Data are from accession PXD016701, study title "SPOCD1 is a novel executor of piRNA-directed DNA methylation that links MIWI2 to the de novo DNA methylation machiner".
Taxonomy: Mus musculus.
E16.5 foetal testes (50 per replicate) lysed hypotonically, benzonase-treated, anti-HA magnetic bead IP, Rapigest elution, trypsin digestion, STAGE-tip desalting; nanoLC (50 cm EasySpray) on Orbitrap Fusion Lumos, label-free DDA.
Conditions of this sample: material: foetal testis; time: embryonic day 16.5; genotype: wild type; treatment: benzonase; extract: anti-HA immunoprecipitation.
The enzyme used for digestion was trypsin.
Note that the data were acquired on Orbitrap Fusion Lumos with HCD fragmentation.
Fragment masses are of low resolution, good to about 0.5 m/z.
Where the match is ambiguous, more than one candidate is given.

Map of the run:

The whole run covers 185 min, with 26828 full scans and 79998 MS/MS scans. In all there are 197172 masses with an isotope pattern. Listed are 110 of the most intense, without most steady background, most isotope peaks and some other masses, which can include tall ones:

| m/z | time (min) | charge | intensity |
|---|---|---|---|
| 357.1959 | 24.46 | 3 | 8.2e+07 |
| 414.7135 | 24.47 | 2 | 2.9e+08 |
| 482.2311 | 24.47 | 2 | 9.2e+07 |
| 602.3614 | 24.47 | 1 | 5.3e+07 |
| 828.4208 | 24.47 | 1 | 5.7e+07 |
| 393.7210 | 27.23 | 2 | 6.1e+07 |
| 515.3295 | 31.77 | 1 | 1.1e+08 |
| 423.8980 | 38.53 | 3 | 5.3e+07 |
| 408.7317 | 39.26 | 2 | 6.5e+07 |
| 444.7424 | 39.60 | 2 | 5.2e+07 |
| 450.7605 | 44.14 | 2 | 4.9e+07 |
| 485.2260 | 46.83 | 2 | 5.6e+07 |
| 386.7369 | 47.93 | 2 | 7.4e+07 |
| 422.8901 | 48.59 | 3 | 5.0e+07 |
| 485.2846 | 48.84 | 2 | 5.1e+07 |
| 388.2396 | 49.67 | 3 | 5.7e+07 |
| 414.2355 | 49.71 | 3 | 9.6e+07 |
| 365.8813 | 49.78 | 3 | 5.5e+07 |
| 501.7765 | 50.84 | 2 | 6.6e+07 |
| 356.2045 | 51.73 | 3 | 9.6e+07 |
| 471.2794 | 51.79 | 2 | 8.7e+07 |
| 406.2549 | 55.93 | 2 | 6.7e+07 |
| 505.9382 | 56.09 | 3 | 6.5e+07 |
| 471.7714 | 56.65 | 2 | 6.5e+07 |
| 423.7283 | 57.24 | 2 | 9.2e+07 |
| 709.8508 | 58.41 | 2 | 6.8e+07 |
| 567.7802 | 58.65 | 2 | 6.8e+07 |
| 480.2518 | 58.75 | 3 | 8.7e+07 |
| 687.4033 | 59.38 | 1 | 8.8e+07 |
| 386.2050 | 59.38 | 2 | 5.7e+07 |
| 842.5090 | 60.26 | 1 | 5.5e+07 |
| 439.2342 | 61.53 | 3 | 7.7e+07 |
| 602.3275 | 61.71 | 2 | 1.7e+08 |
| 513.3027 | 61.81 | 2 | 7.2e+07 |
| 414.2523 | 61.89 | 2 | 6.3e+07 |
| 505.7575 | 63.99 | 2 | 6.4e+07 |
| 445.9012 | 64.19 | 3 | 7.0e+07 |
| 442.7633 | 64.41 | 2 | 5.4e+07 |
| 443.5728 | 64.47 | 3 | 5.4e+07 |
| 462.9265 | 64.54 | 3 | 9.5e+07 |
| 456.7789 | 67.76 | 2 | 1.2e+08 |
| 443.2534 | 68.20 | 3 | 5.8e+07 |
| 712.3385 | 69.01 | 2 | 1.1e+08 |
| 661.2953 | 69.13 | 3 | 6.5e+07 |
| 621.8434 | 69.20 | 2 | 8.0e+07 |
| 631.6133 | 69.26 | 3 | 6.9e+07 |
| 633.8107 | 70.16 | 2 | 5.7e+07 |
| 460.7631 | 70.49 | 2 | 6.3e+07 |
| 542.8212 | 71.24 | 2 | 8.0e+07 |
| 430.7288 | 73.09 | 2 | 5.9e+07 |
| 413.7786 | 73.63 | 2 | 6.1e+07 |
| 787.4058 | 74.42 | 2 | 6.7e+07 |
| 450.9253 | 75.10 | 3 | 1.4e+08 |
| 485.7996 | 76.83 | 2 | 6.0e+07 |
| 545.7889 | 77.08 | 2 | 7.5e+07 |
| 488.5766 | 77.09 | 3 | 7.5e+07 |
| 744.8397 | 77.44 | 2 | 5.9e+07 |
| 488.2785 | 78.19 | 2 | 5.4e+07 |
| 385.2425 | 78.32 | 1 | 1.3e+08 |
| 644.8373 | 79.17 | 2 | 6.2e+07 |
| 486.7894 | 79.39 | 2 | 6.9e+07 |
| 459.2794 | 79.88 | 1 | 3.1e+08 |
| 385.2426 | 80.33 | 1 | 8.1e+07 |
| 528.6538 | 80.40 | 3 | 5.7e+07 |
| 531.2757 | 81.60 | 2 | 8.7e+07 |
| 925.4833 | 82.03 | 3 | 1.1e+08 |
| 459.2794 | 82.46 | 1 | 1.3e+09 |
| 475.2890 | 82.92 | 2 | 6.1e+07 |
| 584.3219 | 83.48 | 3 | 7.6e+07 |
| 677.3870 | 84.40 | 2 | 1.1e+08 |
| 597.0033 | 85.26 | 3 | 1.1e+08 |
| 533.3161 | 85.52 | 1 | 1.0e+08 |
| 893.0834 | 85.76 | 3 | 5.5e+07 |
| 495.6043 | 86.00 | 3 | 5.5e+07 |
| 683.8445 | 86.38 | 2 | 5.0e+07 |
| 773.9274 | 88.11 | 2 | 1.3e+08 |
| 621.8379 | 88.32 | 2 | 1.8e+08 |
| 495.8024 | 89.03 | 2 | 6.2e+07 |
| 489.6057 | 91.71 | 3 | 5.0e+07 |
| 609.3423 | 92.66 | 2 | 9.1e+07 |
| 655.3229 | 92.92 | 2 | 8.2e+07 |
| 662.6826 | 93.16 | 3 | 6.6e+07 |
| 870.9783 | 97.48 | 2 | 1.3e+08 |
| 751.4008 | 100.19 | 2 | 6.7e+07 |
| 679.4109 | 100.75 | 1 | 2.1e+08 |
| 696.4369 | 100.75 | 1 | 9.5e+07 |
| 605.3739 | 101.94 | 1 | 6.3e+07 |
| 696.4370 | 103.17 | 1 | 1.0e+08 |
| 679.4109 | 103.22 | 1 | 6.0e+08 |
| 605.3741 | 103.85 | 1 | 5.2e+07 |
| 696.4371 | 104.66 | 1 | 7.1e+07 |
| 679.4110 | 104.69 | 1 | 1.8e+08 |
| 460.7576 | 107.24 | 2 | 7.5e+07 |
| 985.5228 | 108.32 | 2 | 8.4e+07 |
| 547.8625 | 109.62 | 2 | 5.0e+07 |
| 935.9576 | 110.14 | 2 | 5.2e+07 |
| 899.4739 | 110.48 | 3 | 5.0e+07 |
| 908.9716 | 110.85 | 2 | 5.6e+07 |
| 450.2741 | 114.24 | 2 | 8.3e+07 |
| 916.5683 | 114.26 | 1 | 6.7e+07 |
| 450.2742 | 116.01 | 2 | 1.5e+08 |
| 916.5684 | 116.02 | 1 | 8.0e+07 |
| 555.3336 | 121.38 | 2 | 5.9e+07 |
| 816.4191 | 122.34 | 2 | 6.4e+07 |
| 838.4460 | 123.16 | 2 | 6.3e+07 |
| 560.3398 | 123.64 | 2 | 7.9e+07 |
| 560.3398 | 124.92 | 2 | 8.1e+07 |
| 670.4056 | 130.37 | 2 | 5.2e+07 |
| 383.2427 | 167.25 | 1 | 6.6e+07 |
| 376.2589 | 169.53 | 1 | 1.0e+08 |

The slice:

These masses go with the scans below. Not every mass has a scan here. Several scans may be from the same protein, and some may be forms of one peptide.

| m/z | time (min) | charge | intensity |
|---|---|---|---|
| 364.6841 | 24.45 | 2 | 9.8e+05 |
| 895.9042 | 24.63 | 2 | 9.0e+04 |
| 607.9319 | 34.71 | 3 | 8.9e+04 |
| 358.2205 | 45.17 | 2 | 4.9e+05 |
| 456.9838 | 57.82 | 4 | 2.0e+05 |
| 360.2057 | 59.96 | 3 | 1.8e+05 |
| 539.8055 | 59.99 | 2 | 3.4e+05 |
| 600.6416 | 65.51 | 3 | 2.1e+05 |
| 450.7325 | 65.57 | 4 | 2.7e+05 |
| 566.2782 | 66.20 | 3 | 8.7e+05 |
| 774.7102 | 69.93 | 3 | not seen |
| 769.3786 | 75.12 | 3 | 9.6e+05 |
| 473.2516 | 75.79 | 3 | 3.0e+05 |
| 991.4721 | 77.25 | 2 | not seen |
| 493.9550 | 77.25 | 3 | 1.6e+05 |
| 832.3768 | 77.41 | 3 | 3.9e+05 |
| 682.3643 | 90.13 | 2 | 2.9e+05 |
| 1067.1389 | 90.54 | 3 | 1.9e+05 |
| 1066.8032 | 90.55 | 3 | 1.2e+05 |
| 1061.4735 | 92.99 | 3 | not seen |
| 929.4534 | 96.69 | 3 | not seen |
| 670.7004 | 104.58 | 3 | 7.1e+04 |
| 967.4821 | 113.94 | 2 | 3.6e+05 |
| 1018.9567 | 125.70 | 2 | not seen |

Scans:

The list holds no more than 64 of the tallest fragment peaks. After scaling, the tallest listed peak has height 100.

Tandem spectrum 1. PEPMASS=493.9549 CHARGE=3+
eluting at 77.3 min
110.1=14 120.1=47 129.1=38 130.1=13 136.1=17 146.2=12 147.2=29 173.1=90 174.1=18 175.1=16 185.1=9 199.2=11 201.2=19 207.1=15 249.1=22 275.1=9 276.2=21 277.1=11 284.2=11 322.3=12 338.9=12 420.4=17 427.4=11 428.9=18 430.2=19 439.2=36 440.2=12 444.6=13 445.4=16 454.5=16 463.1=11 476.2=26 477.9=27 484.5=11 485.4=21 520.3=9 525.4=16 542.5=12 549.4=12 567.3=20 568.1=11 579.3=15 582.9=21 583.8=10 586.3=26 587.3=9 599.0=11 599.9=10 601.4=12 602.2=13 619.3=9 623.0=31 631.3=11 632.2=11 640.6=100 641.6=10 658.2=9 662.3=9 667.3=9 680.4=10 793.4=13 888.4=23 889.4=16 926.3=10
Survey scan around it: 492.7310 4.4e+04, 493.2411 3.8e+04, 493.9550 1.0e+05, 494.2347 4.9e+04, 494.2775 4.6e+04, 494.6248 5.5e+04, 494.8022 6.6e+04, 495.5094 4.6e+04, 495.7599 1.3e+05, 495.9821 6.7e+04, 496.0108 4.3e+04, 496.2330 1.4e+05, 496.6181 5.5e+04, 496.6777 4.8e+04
Plausible peptides:
1) SIDDKQLLHGILK: 99%
Peak assignments: Imm-H at 110.1, y1-H2O at 129.1, y1 at 147.2, a2 at 173.1, b2 at 201.2, y4 at 430.2, y9^2 at 525.4, y5-H2O at 549.4, y5 at 567.3, y10^2 at 582.9, y11^2 at 640.6, b12^2 at 667.3, y6 at 680.4, y7 at 793.4

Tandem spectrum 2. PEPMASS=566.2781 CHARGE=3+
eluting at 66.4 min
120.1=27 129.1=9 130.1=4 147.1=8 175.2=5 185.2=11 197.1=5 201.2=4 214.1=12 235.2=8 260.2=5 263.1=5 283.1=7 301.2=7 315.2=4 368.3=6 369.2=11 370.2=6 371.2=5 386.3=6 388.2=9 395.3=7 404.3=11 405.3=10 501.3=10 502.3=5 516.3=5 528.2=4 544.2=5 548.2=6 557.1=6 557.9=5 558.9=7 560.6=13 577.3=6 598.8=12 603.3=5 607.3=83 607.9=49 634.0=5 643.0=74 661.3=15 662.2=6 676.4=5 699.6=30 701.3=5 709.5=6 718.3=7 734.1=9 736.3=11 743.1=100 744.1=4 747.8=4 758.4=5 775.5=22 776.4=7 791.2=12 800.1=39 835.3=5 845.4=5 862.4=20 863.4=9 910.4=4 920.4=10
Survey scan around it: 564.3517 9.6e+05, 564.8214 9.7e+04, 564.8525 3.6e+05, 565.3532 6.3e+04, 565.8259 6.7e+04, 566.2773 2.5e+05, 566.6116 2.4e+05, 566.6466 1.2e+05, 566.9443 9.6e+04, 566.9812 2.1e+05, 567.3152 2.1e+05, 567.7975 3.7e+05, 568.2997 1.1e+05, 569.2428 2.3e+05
Plausible peptides:
1) FDEKESVSNC[Carbamidomethyl]IQLK: 99%
Peak assignments: Imm-F at 120.1, y1-H2O at 129.1, y1 at 147.1, a2 at 235.2, y2 at 260.2, b2 at 263.1, y3 at 388.2, y4 at 501.3, precursor-H2O^3 at 560.6, b10^2 at 598.8, y5 at 661.3, y5+i at 662.2, b6 at 736.3, y6 or y13^2 at 775.5, b7 at 835.3, y7-NH3 at 845.4, y7 at 862.4, y7+i at 863.4

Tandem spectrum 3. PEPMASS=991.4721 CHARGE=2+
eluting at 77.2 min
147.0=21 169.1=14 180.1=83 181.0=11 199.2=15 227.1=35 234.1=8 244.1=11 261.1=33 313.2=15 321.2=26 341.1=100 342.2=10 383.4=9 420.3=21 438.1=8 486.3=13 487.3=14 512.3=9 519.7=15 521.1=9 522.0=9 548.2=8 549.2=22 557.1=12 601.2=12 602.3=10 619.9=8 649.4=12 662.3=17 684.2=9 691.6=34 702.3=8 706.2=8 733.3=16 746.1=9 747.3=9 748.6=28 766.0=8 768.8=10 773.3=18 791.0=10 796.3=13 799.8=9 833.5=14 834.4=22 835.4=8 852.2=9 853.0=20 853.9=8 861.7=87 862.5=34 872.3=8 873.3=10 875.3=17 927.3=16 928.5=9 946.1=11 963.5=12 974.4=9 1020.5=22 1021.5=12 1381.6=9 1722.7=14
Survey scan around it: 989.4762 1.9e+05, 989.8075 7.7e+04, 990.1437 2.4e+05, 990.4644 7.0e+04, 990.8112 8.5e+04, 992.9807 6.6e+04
Plausible peptides:
1) LM[Oxidation]PENPTYGETAIEVSSK: 99%
Peak assignments: y1 at 147.0, y2 at 234.1, b2 at 261.1, y3 at 321.2, y4 at 420.3, b4 at 487.3, y5 at 549.2, b5 at 601.2, y6 at 662.3, y13^2 at 691.6, y7 at 733.3, y14^2 at 748.6, y8 at 834.4, y8+i at 835.4, y16^2 at 861.7, y9 at 963.5, y10 at 1020.5, y10+i at 1021.5, y13 at 1381.6

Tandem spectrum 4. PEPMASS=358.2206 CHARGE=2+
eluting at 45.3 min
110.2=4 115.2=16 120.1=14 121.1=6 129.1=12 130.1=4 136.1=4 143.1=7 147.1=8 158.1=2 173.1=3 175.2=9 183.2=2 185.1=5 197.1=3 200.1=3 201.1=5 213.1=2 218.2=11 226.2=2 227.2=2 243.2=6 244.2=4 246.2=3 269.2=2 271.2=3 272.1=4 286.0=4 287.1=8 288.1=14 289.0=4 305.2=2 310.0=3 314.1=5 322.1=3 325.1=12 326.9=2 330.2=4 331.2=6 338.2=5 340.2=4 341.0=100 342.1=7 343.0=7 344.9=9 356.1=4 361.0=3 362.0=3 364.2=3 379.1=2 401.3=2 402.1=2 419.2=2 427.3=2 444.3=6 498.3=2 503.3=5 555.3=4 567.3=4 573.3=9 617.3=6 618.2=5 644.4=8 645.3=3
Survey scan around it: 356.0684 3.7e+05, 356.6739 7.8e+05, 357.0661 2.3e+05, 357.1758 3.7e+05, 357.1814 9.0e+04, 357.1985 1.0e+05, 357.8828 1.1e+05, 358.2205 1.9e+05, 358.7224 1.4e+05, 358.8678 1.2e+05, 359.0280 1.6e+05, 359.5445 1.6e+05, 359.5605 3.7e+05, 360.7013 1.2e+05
Plausible peptides:
1) AAELLAK: 99%
Peak assignments: a2 at 115.2, y1-H2O at 129.1, b2 at 143.1, y1 at 147.1, y2-H2O at 200.1, y2-NH3 at 201.1, y2 at 218.2, b3 at 272.1, y3 at 331.2, y4-NH3 at 427.3, y4 at 444.3, b5 at 498.3, y5-H2O at 555.3, y5 at 573.3, y6 at 644.4, y6+i at 645.3

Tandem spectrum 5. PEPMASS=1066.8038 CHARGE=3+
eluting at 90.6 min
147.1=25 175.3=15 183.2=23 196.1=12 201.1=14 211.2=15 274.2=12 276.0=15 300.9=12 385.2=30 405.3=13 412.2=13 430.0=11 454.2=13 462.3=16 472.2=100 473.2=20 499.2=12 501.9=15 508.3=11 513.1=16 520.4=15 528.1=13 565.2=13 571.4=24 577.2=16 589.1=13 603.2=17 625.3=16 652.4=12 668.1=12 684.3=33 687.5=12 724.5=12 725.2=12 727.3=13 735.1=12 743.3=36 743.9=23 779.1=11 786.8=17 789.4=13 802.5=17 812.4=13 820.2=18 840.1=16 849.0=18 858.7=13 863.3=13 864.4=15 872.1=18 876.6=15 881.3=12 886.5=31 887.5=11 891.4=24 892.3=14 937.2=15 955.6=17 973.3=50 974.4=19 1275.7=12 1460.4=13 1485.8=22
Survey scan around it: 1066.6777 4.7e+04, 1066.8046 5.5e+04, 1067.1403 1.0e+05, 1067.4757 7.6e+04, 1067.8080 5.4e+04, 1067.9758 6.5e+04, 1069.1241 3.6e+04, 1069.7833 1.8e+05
Plausible peptides:
1) SM[Oxidation]SSEGENSEGSDGGAQSPLSNTSSDLVSPLR: 90%
Peak assignments: y3 at 385.2, y4 at 472.2, y4+i at 473.2, y5 at 571.4, b6-H2O at 577.2, y6 at 684.3, y14^2 at 743.3, b8-H2O at 820.2, y8 at 886.5, y8+i at 887.5, y12 at 1275.7, y14 at 1485.8

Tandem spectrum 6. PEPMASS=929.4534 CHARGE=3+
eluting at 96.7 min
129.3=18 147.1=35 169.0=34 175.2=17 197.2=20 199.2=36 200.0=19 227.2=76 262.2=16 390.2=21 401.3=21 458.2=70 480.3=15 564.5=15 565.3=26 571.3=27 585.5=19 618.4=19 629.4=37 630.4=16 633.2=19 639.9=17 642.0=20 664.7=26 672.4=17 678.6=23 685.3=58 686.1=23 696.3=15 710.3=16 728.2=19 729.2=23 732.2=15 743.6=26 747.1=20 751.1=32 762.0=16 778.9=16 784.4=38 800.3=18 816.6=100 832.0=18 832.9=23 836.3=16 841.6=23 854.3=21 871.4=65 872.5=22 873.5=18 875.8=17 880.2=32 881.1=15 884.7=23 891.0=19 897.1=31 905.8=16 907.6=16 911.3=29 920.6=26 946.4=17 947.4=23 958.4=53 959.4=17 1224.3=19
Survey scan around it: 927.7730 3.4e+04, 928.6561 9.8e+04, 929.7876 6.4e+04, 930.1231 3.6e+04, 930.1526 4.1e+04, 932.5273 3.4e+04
Plausible peptides:
1) AAGLETVGHYEEVELTESSVNLGPER: 99%
Peak assignments: y1 at 175.2, y3 at 401.3, y4 at 458.2, y5 at 571.3, b12^2 at 629.4, y6 at 685.3, y6+i at 686.1, b14^2 at 743.6, y7 at 784.4, b9 at 836.3, b16-H2O^2 at 841.6, y8 at 871.4, y8+i at 872.5, y9 or b18^2 at 958.4

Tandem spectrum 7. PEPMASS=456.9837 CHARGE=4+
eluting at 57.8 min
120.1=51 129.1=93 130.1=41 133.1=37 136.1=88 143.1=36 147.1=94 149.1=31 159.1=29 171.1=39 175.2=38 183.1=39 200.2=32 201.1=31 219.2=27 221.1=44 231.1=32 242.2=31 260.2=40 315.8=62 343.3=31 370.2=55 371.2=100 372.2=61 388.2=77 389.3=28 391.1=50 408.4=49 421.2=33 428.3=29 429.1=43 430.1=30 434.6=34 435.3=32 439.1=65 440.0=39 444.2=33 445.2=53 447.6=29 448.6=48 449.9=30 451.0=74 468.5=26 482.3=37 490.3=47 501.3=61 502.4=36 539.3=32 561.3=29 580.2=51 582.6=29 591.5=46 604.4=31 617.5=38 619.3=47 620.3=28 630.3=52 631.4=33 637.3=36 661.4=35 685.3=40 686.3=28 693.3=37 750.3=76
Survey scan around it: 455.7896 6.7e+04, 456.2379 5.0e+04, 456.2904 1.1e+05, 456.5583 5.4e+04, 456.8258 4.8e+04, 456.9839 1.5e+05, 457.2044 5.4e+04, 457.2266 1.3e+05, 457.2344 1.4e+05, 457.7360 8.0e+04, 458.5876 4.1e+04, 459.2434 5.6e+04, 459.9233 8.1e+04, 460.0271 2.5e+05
Relative to scan 2, the neutral mass is about 128.09 Da heavier. Recurring here: scan 2's y1, y2, y3, y4 and y5. Shifted by that mass: scan 2's b2 to 391.1 (b3 here).
Plausible peptides:
1) KFDEKESVSNC[Carbamidomethyl]IQLK: 99%
Peak assignments: Imm-F at 120.1, y1 at 147.1, y2 at 260.2, y3 at 388.2, b3 at 391.1, b8^2 at 482.3, y4 at 501.3, b10^2 at 582.6, y5 at 661.4

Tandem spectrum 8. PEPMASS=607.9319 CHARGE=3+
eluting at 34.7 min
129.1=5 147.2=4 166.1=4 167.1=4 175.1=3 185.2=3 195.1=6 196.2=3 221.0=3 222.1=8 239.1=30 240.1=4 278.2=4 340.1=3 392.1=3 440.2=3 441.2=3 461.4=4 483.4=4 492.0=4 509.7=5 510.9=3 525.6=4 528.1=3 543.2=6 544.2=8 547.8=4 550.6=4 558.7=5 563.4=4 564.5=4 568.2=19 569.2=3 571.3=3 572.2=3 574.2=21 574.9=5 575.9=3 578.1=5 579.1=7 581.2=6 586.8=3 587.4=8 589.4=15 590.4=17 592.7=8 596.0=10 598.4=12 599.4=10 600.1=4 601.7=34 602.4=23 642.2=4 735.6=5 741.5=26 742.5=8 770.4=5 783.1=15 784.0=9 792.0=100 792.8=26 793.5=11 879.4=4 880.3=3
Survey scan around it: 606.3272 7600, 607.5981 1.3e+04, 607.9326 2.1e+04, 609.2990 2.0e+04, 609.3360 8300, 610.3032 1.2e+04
Plausible peptides:
1) THTGERPYPC[Carbamidomethyl]TEC[Carbamidomethyl]GR at M+1: 75%
2) other: 25%
Peak assignments: y1 at 175.1, b2 at 239.1, b3 at 340.1, y3 at 392.1, y7^2 at 440.2, y14^3 at 574.2, precursor-H2O^3 at 601.7, y12^2 at 741.5, y13-H2O^2 at 783.1, y13^2 at 792.0, y7 at 879.4

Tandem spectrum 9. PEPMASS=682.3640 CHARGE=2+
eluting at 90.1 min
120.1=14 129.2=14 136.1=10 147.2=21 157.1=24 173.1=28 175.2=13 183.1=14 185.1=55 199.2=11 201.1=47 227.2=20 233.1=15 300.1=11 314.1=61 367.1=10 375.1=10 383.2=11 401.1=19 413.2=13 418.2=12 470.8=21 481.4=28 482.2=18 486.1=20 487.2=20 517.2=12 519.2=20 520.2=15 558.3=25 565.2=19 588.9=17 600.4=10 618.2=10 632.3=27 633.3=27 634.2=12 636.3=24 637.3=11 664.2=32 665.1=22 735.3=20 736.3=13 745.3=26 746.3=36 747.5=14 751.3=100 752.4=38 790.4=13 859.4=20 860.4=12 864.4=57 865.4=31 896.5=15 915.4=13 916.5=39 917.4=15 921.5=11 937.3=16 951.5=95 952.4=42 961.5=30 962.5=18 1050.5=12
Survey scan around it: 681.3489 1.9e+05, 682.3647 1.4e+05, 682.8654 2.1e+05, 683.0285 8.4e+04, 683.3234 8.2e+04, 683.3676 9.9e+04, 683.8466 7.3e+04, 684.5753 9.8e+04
Plausible peptides:
1) LAEVSISFVNER: 99%
Peak assignments: Imm-F at 120.1, a2 or y1-H2O at 157.1, y1 at 175.2, b2 at 185.1, b3 at 314.1, y3-NH3 at 401.1, b4 at 413.2, y3 at 418.2, y4 at 517.2, y5 at 664.2, y6 at 751.3, y6+i at 752.4, y7 at 864.4, y7+i at 865.4, y8 at 951.5, y8+i at 952.4, y9 at 1050.5

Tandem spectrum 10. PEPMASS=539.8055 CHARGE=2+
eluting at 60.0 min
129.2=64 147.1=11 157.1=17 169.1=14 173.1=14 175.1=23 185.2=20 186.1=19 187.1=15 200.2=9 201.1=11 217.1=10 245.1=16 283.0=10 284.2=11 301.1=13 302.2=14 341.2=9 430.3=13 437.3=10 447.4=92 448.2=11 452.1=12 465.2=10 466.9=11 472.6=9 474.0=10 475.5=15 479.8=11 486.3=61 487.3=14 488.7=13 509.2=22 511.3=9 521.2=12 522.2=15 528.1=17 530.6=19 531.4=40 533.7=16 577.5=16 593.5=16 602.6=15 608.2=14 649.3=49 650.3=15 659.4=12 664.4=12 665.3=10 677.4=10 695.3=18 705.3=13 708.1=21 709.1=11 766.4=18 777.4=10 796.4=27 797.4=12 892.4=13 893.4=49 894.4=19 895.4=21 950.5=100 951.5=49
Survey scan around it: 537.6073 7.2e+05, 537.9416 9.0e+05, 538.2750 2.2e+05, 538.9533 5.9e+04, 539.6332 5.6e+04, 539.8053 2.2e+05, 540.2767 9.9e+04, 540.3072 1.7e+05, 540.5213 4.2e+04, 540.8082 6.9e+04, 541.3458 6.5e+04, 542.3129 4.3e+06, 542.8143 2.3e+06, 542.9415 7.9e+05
Plausible peptides:
1) KGPFYPTLR: 99%
Peak assignments: y1-H2O at 157.1, b2-NH3 at 169.1, y1 at 175.1, b2 at 186.1, b3 at 283.0, b4 at 430.3, y7^2 at 447.4, y4 at 486.3, y4+i at 487.3, y5 at 649.3, y5+i at 650.3, y6 at 796.4, y6+i at 797.4, y7 at 893.4, y7+i at 894.4, y8 at 950.5, y8+i at 951.5

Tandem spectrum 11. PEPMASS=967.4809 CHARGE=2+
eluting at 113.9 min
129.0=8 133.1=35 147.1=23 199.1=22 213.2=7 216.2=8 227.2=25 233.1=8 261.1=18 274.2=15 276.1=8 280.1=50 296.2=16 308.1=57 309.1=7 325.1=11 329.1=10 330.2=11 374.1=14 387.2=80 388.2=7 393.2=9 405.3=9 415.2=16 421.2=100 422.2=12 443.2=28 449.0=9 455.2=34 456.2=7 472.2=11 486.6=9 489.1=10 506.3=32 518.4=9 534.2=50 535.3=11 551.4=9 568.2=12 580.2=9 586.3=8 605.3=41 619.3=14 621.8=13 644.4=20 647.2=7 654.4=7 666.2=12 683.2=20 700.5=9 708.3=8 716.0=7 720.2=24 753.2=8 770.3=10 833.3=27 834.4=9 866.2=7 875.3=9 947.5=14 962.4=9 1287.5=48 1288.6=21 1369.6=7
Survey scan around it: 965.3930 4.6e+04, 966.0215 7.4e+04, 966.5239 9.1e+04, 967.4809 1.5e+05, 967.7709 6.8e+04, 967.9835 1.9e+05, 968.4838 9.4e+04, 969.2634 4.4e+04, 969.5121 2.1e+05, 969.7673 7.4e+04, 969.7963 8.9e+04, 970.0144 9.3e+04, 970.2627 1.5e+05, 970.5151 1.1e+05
Plausible peptides:
1) LLC[Carbamidomethyl]FLPNNELDSLEEK: 99%
Peak assignments: y1-H2O at 129.0, y1 at 147.1, a2 at 199.1, b2 at 227.2, y2 at 276.1, b3 at 387.2, b3+i at 388.2, y3 at 405.3, a4 at 506.3, y4 at 518.4, b4 at 534.2, b4+i at 535.3, y5 at 605.3, a5 at 619.3, y11^2 at 644.4, b5 at 647.2, y6 at 720.2, y7 at 833.3, y7+i at 834.4, y8 at 962.4, y11 at 1287.5, y11+i at 1288.6

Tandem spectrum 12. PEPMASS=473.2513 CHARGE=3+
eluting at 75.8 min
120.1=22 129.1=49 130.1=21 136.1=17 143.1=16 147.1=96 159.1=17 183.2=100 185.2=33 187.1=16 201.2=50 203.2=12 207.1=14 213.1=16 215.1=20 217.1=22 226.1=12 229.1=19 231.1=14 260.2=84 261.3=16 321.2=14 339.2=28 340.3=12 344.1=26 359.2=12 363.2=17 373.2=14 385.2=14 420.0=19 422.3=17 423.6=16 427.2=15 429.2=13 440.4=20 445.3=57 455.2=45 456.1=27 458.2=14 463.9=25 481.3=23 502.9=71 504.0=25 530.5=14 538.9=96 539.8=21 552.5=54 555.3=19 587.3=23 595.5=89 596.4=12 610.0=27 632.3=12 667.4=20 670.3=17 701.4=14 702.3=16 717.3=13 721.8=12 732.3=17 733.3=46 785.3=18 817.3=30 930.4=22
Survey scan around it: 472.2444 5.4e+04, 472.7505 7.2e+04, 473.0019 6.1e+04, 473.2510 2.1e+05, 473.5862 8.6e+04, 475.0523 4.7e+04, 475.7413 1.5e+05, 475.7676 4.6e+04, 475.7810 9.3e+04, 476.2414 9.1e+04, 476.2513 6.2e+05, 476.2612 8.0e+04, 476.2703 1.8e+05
Plausible peptides:
1) EVLDDLTKEDLK: 99%
Peak assignments: y1-H2O at 129.1, y1 at 147.1, a2 at 201.2, b2 at 229.1, y2 at 260.2, y7^2 at 423.6, y8^2 at 481.3, y9^2 at 538.9, y10^2 at 595.5, y5 at 632.3, y6 at 733.3

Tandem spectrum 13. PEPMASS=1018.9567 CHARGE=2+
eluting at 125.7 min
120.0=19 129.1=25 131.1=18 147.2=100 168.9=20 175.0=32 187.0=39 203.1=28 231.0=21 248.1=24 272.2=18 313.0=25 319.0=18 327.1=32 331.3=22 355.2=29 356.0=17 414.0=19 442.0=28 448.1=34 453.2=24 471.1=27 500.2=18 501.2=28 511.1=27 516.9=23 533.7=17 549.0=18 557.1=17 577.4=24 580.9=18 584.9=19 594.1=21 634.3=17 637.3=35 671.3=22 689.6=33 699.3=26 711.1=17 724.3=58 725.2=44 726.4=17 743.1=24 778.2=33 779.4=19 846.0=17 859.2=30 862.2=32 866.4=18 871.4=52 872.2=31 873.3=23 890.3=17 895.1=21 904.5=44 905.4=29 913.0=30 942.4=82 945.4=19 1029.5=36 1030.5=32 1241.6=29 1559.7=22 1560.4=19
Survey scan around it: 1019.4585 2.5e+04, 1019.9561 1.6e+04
Plausible peptides:
1) SSSSEC[Carbamidomethyl]SAVISAFFEC[Carbamidomethyl]LR: 99%
Peak assignments: Imm-F at 120.0, a2 at 147.2, y1 or b2 at 175.0, y3 at 448.1, y4 at 577.4, y5 at 724.3, b8-H2O at 778.2, b8-H2O+i at 779.4, y6 at 871.4, b9 at 895.1, y7 at 942.4, y8 at 1029.5, y10 at 1241.6, y13 at 1559.7

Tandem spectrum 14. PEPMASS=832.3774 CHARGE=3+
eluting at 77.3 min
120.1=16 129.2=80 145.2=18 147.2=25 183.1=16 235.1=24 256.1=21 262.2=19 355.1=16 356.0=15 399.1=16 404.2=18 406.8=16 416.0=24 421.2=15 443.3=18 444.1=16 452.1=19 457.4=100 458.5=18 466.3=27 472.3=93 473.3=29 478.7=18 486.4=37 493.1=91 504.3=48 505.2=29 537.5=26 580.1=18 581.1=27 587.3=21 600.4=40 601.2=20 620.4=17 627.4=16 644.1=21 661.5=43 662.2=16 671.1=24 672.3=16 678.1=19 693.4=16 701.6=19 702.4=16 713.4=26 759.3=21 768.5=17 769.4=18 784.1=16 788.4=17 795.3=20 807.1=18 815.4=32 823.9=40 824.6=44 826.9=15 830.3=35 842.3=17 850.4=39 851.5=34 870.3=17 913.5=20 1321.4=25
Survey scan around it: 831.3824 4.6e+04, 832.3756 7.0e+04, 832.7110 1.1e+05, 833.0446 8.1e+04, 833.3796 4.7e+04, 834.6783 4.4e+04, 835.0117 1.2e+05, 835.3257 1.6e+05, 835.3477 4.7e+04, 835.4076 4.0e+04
Plausible peptides:
1) DFKLPASATAATPTERC[Carbamidomethyl]PEC[Carbamidomethyl]EGS: 99%
Peak assignments: Imm-F at 120.1, a2 at 235.1, b8^2 at 416.0, y4 at 452.1, b9^2 at 466.3, b4 at 504.3, b11^2 at 537.5, y5 at 581.1, b13-H2O^2 at 627.4, y11^2 at 661.5, y6 at 678.1, b7 at 759.3, b8 at 830.3, b9-H2O at 913.5, y11 at 1321.4

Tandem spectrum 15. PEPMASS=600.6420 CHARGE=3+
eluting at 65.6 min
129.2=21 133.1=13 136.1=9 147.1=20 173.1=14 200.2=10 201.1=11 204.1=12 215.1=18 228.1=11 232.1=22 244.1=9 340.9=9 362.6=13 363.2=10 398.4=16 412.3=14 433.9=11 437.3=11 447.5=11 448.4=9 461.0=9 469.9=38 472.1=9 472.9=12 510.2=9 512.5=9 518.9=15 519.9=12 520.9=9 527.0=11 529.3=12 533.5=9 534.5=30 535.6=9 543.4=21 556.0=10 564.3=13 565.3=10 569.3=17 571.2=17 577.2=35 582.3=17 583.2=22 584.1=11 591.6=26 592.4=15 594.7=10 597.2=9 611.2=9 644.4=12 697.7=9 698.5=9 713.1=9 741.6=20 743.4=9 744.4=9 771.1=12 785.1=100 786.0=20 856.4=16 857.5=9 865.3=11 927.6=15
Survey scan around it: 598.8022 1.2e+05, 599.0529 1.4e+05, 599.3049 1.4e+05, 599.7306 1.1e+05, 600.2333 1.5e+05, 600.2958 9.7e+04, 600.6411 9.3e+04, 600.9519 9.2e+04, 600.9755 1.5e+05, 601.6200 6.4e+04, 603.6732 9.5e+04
Plausible peptides:
1) AC[Carbamidomethyl]SSSDKHALVTPWLK: 99%
Peak assignments: y1 at 147.1, a2 at 204.1, b2 at 232.1, b8^2 at 437.3, b9^2 at 472.9, b10^2 at 529.3, y4 at 543.4, y15^3 at 577.2, precursor-H2O^3 at 594.7, y5 at 644.4, y13^2 at 741.6, y6 at 743.4, b14^2 at 771.1, y14^2 at 785.1, y7 at 856.4, y7+i at 857.5, y8 at 927.6

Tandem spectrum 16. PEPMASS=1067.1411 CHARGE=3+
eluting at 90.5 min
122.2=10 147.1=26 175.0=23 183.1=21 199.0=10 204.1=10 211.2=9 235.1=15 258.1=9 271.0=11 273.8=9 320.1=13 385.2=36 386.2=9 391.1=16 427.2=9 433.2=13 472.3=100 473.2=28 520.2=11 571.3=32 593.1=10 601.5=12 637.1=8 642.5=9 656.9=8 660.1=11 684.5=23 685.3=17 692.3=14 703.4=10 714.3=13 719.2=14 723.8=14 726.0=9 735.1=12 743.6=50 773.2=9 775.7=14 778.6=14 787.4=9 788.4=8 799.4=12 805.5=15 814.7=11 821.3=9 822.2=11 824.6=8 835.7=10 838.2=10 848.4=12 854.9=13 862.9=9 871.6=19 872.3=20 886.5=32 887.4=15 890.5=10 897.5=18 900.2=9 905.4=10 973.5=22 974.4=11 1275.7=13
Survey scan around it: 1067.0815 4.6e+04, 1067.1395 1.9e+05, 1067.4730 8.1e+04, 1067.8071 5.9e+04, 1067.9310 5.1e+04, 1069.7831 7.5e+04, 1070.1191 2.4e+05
Plausible peptides:
1) SM[Oxidation]SSEGENSEGSDGGAQSPLSNTSSDLVSPLR at M+1: 90%
Peak assignments: y1 at 175.0, b2 at 235.1, y3 at 385.2, y3+i at 386.2, b4-H2O at 391.1, y4 at 472.3, y4+i at 473.2, b5-H2O at 520.2, y5 at 571.3, y6 at 684.5, y14^2 at 743.6, y7 at 799.4, b8-NH3 at 821.3, b8 at 838.2, b18-H2O^2 at 848.4, y8 at 886.5, y8+i at 887.4, y9 at 973.5, y9+i at 974.4, y12 at 1275.7

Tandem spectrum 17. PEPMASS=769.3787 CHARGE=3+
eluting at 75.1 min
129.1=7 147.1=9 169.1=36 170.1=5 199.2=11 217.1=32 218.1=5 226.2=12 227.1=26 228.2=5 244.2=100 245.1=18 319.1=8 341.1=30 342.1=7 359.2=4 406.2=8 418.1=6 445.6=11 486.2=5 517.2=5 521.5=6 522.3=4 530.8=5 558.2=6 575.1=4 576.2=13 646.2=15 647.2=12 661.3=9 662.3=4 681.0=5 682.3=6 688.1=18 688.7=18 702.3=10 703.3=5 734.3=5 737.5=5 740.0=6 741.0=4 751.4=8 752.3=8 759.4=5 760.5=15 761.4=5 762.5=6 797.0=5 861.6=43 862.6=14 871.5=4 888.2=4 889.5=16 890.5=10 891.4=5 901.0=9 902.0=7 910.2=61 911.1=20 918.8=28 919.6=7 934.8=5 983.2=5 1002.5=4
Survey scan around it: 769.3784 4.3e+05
Plausible peptides:
1) LMPENPTYGETAIEVSSKDPK: 99%
Peak assignments: y1-H2O at 129.1, y1 at 147.1, a2 at 217.1, y2-H2O at 226.2, b2-H2O or y2-NH3 at 227.1, y2 at 244.2, y3-H2O at 341.1, y3 at 359.2, y8^2 at 445.6, y6 at 661.3, y6+i at 662.3, y13^2 at 681.0, b6 at 682.3, y19^3 at 688.1, y7 at 760.5, y7+i at 761.4, y14^2 at 762.5, y16^2 at 861.6, y8-H2O at 871.5, y8 at 889.5, y8+i at 890.5, b17^2 at 910.2, y17^2 at 918.8, y18^2 at 983.2, y9 at 1002.5

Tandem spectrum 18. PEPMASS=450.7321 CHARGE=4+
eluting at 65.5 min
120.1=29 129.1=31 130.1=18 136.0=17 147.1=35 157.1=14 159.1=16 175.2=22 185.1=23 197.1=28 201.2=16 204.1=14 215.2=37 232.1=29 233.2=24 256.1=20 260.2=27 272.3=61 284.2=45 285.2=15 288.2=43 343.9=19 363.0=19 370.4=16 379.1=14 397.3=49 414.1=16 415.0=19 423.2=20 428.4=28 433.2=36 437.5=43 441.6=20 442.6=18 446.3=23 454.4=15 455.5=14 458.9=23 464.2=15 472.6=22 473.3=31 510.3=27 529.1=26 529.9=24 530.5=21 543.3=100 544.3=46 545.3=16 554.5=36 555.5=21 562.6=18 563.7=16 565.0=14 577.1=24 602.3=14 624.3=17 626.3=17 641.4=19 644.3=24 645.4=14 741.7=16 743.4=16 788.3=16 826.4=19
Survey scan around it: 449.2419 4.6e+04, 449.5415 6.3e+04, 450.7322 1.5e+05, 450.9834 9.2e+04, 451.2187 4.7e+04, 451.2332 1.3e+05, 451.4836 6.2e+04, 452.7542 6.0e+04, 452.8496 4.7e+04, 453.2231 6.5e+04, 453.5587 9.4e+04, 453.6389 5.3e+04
Same neutral mass as scan 15, at another charge and at about the same time. The peaks in common include scan 15's b2, b8^2, y1, y4, y5, y6 and y13^2.
Plausible peptides:
1) AC[Carbamidomethyl]SSSDKHALVTPWLK: 99%
Peak assignments: y1-H2O at 129.1, y1 at 147.1, Imm-W at 159.1, a2 at 204.1, b2 at 232.1, y2 at 260.2, y4^2 at 272.3, b8-H2O^2 or y3-H2O at 428.4, b8^2 at 437.5, y3 at 446.3, y4 at 543.3, y4+i at 544.3, y5 at 644.3, y13^2 at 741.7, y6 at 743.4

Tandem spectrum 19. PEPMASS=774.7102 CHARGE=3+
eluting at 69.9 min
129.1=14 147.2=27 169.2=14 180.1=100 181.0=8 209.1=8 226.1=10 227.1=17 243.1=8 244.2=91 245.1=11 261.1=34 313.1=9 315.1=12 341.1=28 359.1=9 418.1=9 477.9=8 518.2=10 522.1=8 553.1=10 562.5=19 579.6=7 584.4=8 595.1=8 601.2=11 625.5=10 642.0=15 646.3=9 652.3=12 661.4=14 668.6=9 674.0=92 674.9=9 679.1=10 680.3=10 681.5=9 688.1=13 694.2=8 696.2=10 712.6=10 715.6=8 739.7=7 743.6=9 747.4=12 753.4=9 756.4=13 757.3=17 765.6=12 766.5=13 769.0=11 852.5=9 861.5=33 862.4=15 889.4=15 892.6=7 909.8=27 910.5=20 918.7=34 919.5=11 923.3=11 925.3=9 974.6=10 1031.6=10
Compared with scan 17, this peptide measures about 15.99 Da heavier. Shared peaks include that scan's y1, y2, y6, y8 and y16^2.
Plausible peptides:
1) LM[Oxidation]PENPTYGETAIEVSSKDPK: 90%
Peak assignments: y1-H2O at 129.1, y1 at 147.2, y3^2 at 180.1, y2-H2O at 226.1, b2-H2O at 243.1, y2 at 244.2, b2 at 261.1, y11-NH3^2 at 579.6, b5 at 601.2, b11^2 at 625.5, y6 at 661.4, precursor-H2O^3 at 769.0, y16^2 at 861.5, y8 at 889.4, y17^2 or b17^2 at 918.7

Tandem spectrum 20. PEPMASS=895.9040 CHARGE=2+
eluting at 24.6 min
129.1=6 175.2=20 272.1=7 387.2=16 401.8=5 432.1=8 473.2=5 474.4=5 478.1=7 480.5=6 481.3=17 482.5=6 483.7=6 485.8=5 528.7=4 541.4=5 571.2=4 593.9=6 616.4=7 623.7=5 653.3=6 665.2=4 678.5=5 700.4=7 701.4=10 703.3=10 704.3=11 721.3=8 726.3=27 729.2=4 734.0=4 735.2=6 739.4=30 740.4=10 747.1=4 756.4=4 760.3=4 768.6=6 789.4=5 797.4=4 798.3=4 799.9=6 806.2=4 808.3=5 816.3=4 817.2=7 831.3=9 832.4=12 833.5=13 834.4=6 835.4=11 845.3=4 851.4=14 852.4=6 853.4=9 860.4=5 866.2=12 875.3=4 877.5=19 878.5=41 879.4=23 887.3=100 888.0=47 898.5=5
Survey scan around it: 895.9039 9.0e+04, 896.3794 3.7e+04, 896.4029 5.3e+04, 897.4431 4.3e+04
Plausible peptides:
1) RDDNSAANNSANEKER: 90%
Peak assignments: a1 at 129.1, y1 at 175.2, b2 at 272.1, b3 at 387.2, a4 at 473.2, y8^2 at 474.4, b5-NH3 at 571.2, y7 at 833.5, y7+i at 834.4, precursor-H2O^2 at 887.3

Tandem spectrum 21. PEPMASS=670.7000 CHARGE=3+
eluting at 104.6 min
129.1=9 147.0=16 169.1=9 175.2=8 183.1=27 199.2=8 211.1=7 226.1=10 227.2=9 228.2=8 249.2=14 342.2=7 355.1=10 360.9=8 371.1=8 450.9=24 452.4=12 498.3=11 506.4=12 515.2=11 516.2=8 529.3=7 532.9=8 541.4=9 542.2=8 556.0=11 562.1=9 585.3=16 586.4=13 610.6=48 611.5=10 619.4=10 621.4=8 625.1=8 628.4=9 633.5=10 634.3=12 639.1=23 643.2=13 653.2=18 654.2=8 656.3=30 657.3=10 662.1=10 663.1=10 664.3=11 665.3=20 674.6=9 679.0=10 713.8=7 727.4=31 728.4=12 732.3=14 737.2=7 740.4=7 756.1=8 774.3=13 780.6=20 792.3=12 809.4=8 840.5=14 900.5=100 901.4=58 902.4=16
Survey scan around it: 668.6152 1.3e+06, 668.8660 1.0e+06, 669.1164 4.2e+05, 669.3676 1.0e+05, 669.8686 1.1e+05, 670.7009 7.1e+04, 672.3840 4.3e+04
Plausible peptides:
1) KQEPSLGC[Carbamidomethyl]PIPAILFSPR: 99%
Peak assignments: b2^2 at 129.1, y1 at 175.2, b8^2 or y8^2 at 450.9, y4 at 506.4, y10^2 or b10^2 at 556.0, y5 at 619.4, y12^2 at 664.3, y6 at 732.3, b7 at 740.4, y8 or b8 at 900.5

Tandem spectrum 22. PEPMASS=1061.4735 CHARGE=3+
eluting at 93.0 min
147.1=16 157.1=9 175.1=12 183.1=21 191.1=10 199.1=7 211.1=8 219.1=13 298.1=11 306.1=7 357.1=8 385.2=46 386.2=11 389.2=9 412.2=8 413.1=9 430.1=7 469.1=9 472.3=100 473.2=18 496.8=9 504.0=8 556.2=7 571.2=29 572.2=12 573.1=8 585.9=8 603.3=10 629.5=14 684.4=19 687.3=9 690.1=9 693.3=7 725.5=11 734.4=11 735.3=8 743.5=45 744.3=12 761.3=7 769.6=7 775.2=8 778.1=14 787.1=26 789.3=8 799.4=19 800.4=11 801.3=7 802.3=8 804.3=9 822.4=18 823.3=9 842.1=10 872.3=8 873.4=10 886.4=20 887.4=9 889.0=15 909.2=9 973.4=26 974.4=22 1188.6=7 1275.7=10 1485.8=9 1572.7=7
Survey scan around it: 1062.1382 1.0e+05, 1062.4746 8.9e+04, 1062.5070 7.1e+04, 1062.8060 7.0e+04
Relative to scan 5, this peptide measures about 15.99 Da lighter. The peaks in common include that scan's y3, y4, y5, y6, y8, y12, y14 and y14^2.
Plausible peptides:
1) SMSSEGENSEGSDGGAQSPLSNTSSDLVSPLR: 99%
Peak assignments: y1-H2O at 157.1, y1 at 175.1, a2 at 191.1, b2 at 219.1, b3 at 306.1, y3 at 385.2, y3+i at 386.2, y4 at 472.3, y4+i at 473.2, b5-H2O at 504.0, y5 at 571.2, y5+i at 572.2, y6 at 684.4, b7-H2O at 690.1, y14^2 at 743.5, y15^2 at 787.1, y7 at 799.4, y7+i at 800.4, b8-H2O at 804.3, b8 at 822.4, b8+i at 823.3, y16-H2O^2 at 842.1, y8 at 886.4, y8+i at 887.4, b19-H2O^2 at 889.0, b9 at 909.2, y9 at 973.4, y11 at 1188.6, y12 at 1275.7, y14 at 1485.8, y15 at 1572.7

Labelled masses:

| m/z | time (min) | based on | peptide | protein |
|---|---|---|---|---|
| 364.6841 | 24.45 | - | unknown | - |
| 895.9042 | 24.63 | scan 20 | RDDNSAANNSANEKER | Eif4g2 |
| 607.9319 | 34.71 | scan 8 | THTGERPYPC[Carbamidomethyl]TEC[Carbamidomethyl]GR at M+1 (uncertain) | Znf771, if the peptide is right |
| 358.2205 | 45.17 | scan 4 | AAELLAK | Ltn1 (or a close relative) |
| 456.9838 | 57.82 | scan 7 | KFDEKESVSNC[Carbamidomethyl]IQLK | Mcts2 |
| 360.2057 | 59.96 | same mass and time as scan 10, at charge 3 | KGPFYPTLR | Mcts2 |
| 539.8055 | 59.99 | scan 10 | KGPFYPTLR | Mcts2 |
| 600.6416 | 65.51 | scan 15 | AC[Carbamidomethyl]SSSDKHALVTPWLK | Ltn1 |
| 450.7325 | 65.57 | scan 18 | AC[Carbamidomethyl]SSSDKHALVTPWLK | Ltn1 |
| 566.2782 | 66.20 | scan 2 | FDEKESVSNC[Carbamidomethyl]IQLK | Mcts2 |
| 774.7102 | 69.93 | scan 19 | LM[Oxidation]PENPTYGETAIEVSSKDPK | Ltn1 |
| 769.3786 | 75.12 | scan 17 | LMPENPTYGETAIEVSSKDPK | Ltn1 |
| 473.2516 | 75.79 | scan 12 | EVLDDLTKEDLK | Ltn1 |
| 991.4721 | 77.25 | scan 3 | LM[Oxidation]PENPTYGETAIEVSSK | Ltn1 |
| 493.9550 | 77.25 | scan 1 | SIDDKQLLHGILK | Ltn1 |
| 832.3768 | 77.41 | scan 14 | DFKLPASATAATPTERC[Carbamidomethyl]PEC[Carbamidomethyl]EGS | Znf771 |
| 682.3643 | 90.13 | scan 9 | LAEVSISFVNER | Ltn1 |
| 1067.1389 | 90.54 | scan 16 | SM[Oxidation]SSEGENSEGSDGGAQSPLSNTSSDLVSPLR at M+1 | Ltn1 |
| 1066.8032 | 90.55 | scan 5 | SM[Oxidation]SSEGENSEGSDGGAQSPLSNTSSDLVSPLR | Ltn1 |
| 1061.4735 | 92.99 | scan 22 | SMSSEGENSEGSDGGAQSPLSNTSSDLVSPLR | Ltn1 |
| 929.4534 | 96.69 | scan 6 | AAGLETVGHYEEVELTESSVNLGPER | Rps6kb2 |
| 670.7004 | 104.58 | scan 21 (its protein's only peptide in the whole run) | KQEPSLGC[Carbamidomethyl]PIPAILFSPR | Ccl21a (rests on one peptide) |
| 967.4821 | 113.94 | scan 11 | LLC[Carbamidomethyl]FLPNNELDSLEEK | Ltn1 |
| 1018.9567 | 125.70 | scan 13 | SSSSEC[Carbamidomethyl]SAVISAFFEC[Carbamidomethyl]LR | Ltn1 |

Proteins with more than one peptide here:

- Scans 1, 3, 4, 5, 9, 11, 12, 13, 15, 16, 17, 18, 19 and 22: 10 peptides of E3 ubiquitin-protein ligase listerin (Ltn1, Q6A009). These scans cover residues 21-27, 235-250, 400-417, 555-586, 597-608, 700-711, 722-737, 1178-1190 and 1520-1540 of its 1767 residues. 1 of the peptides could also come from a close relative.
- Scans 2, 7 and 10: 3 peptides of Malignant T-cell-amplified sequence 2 (Mcts2, Q9CQ21). These scans cover residues 4-18 and 75-83 of its 181 residues.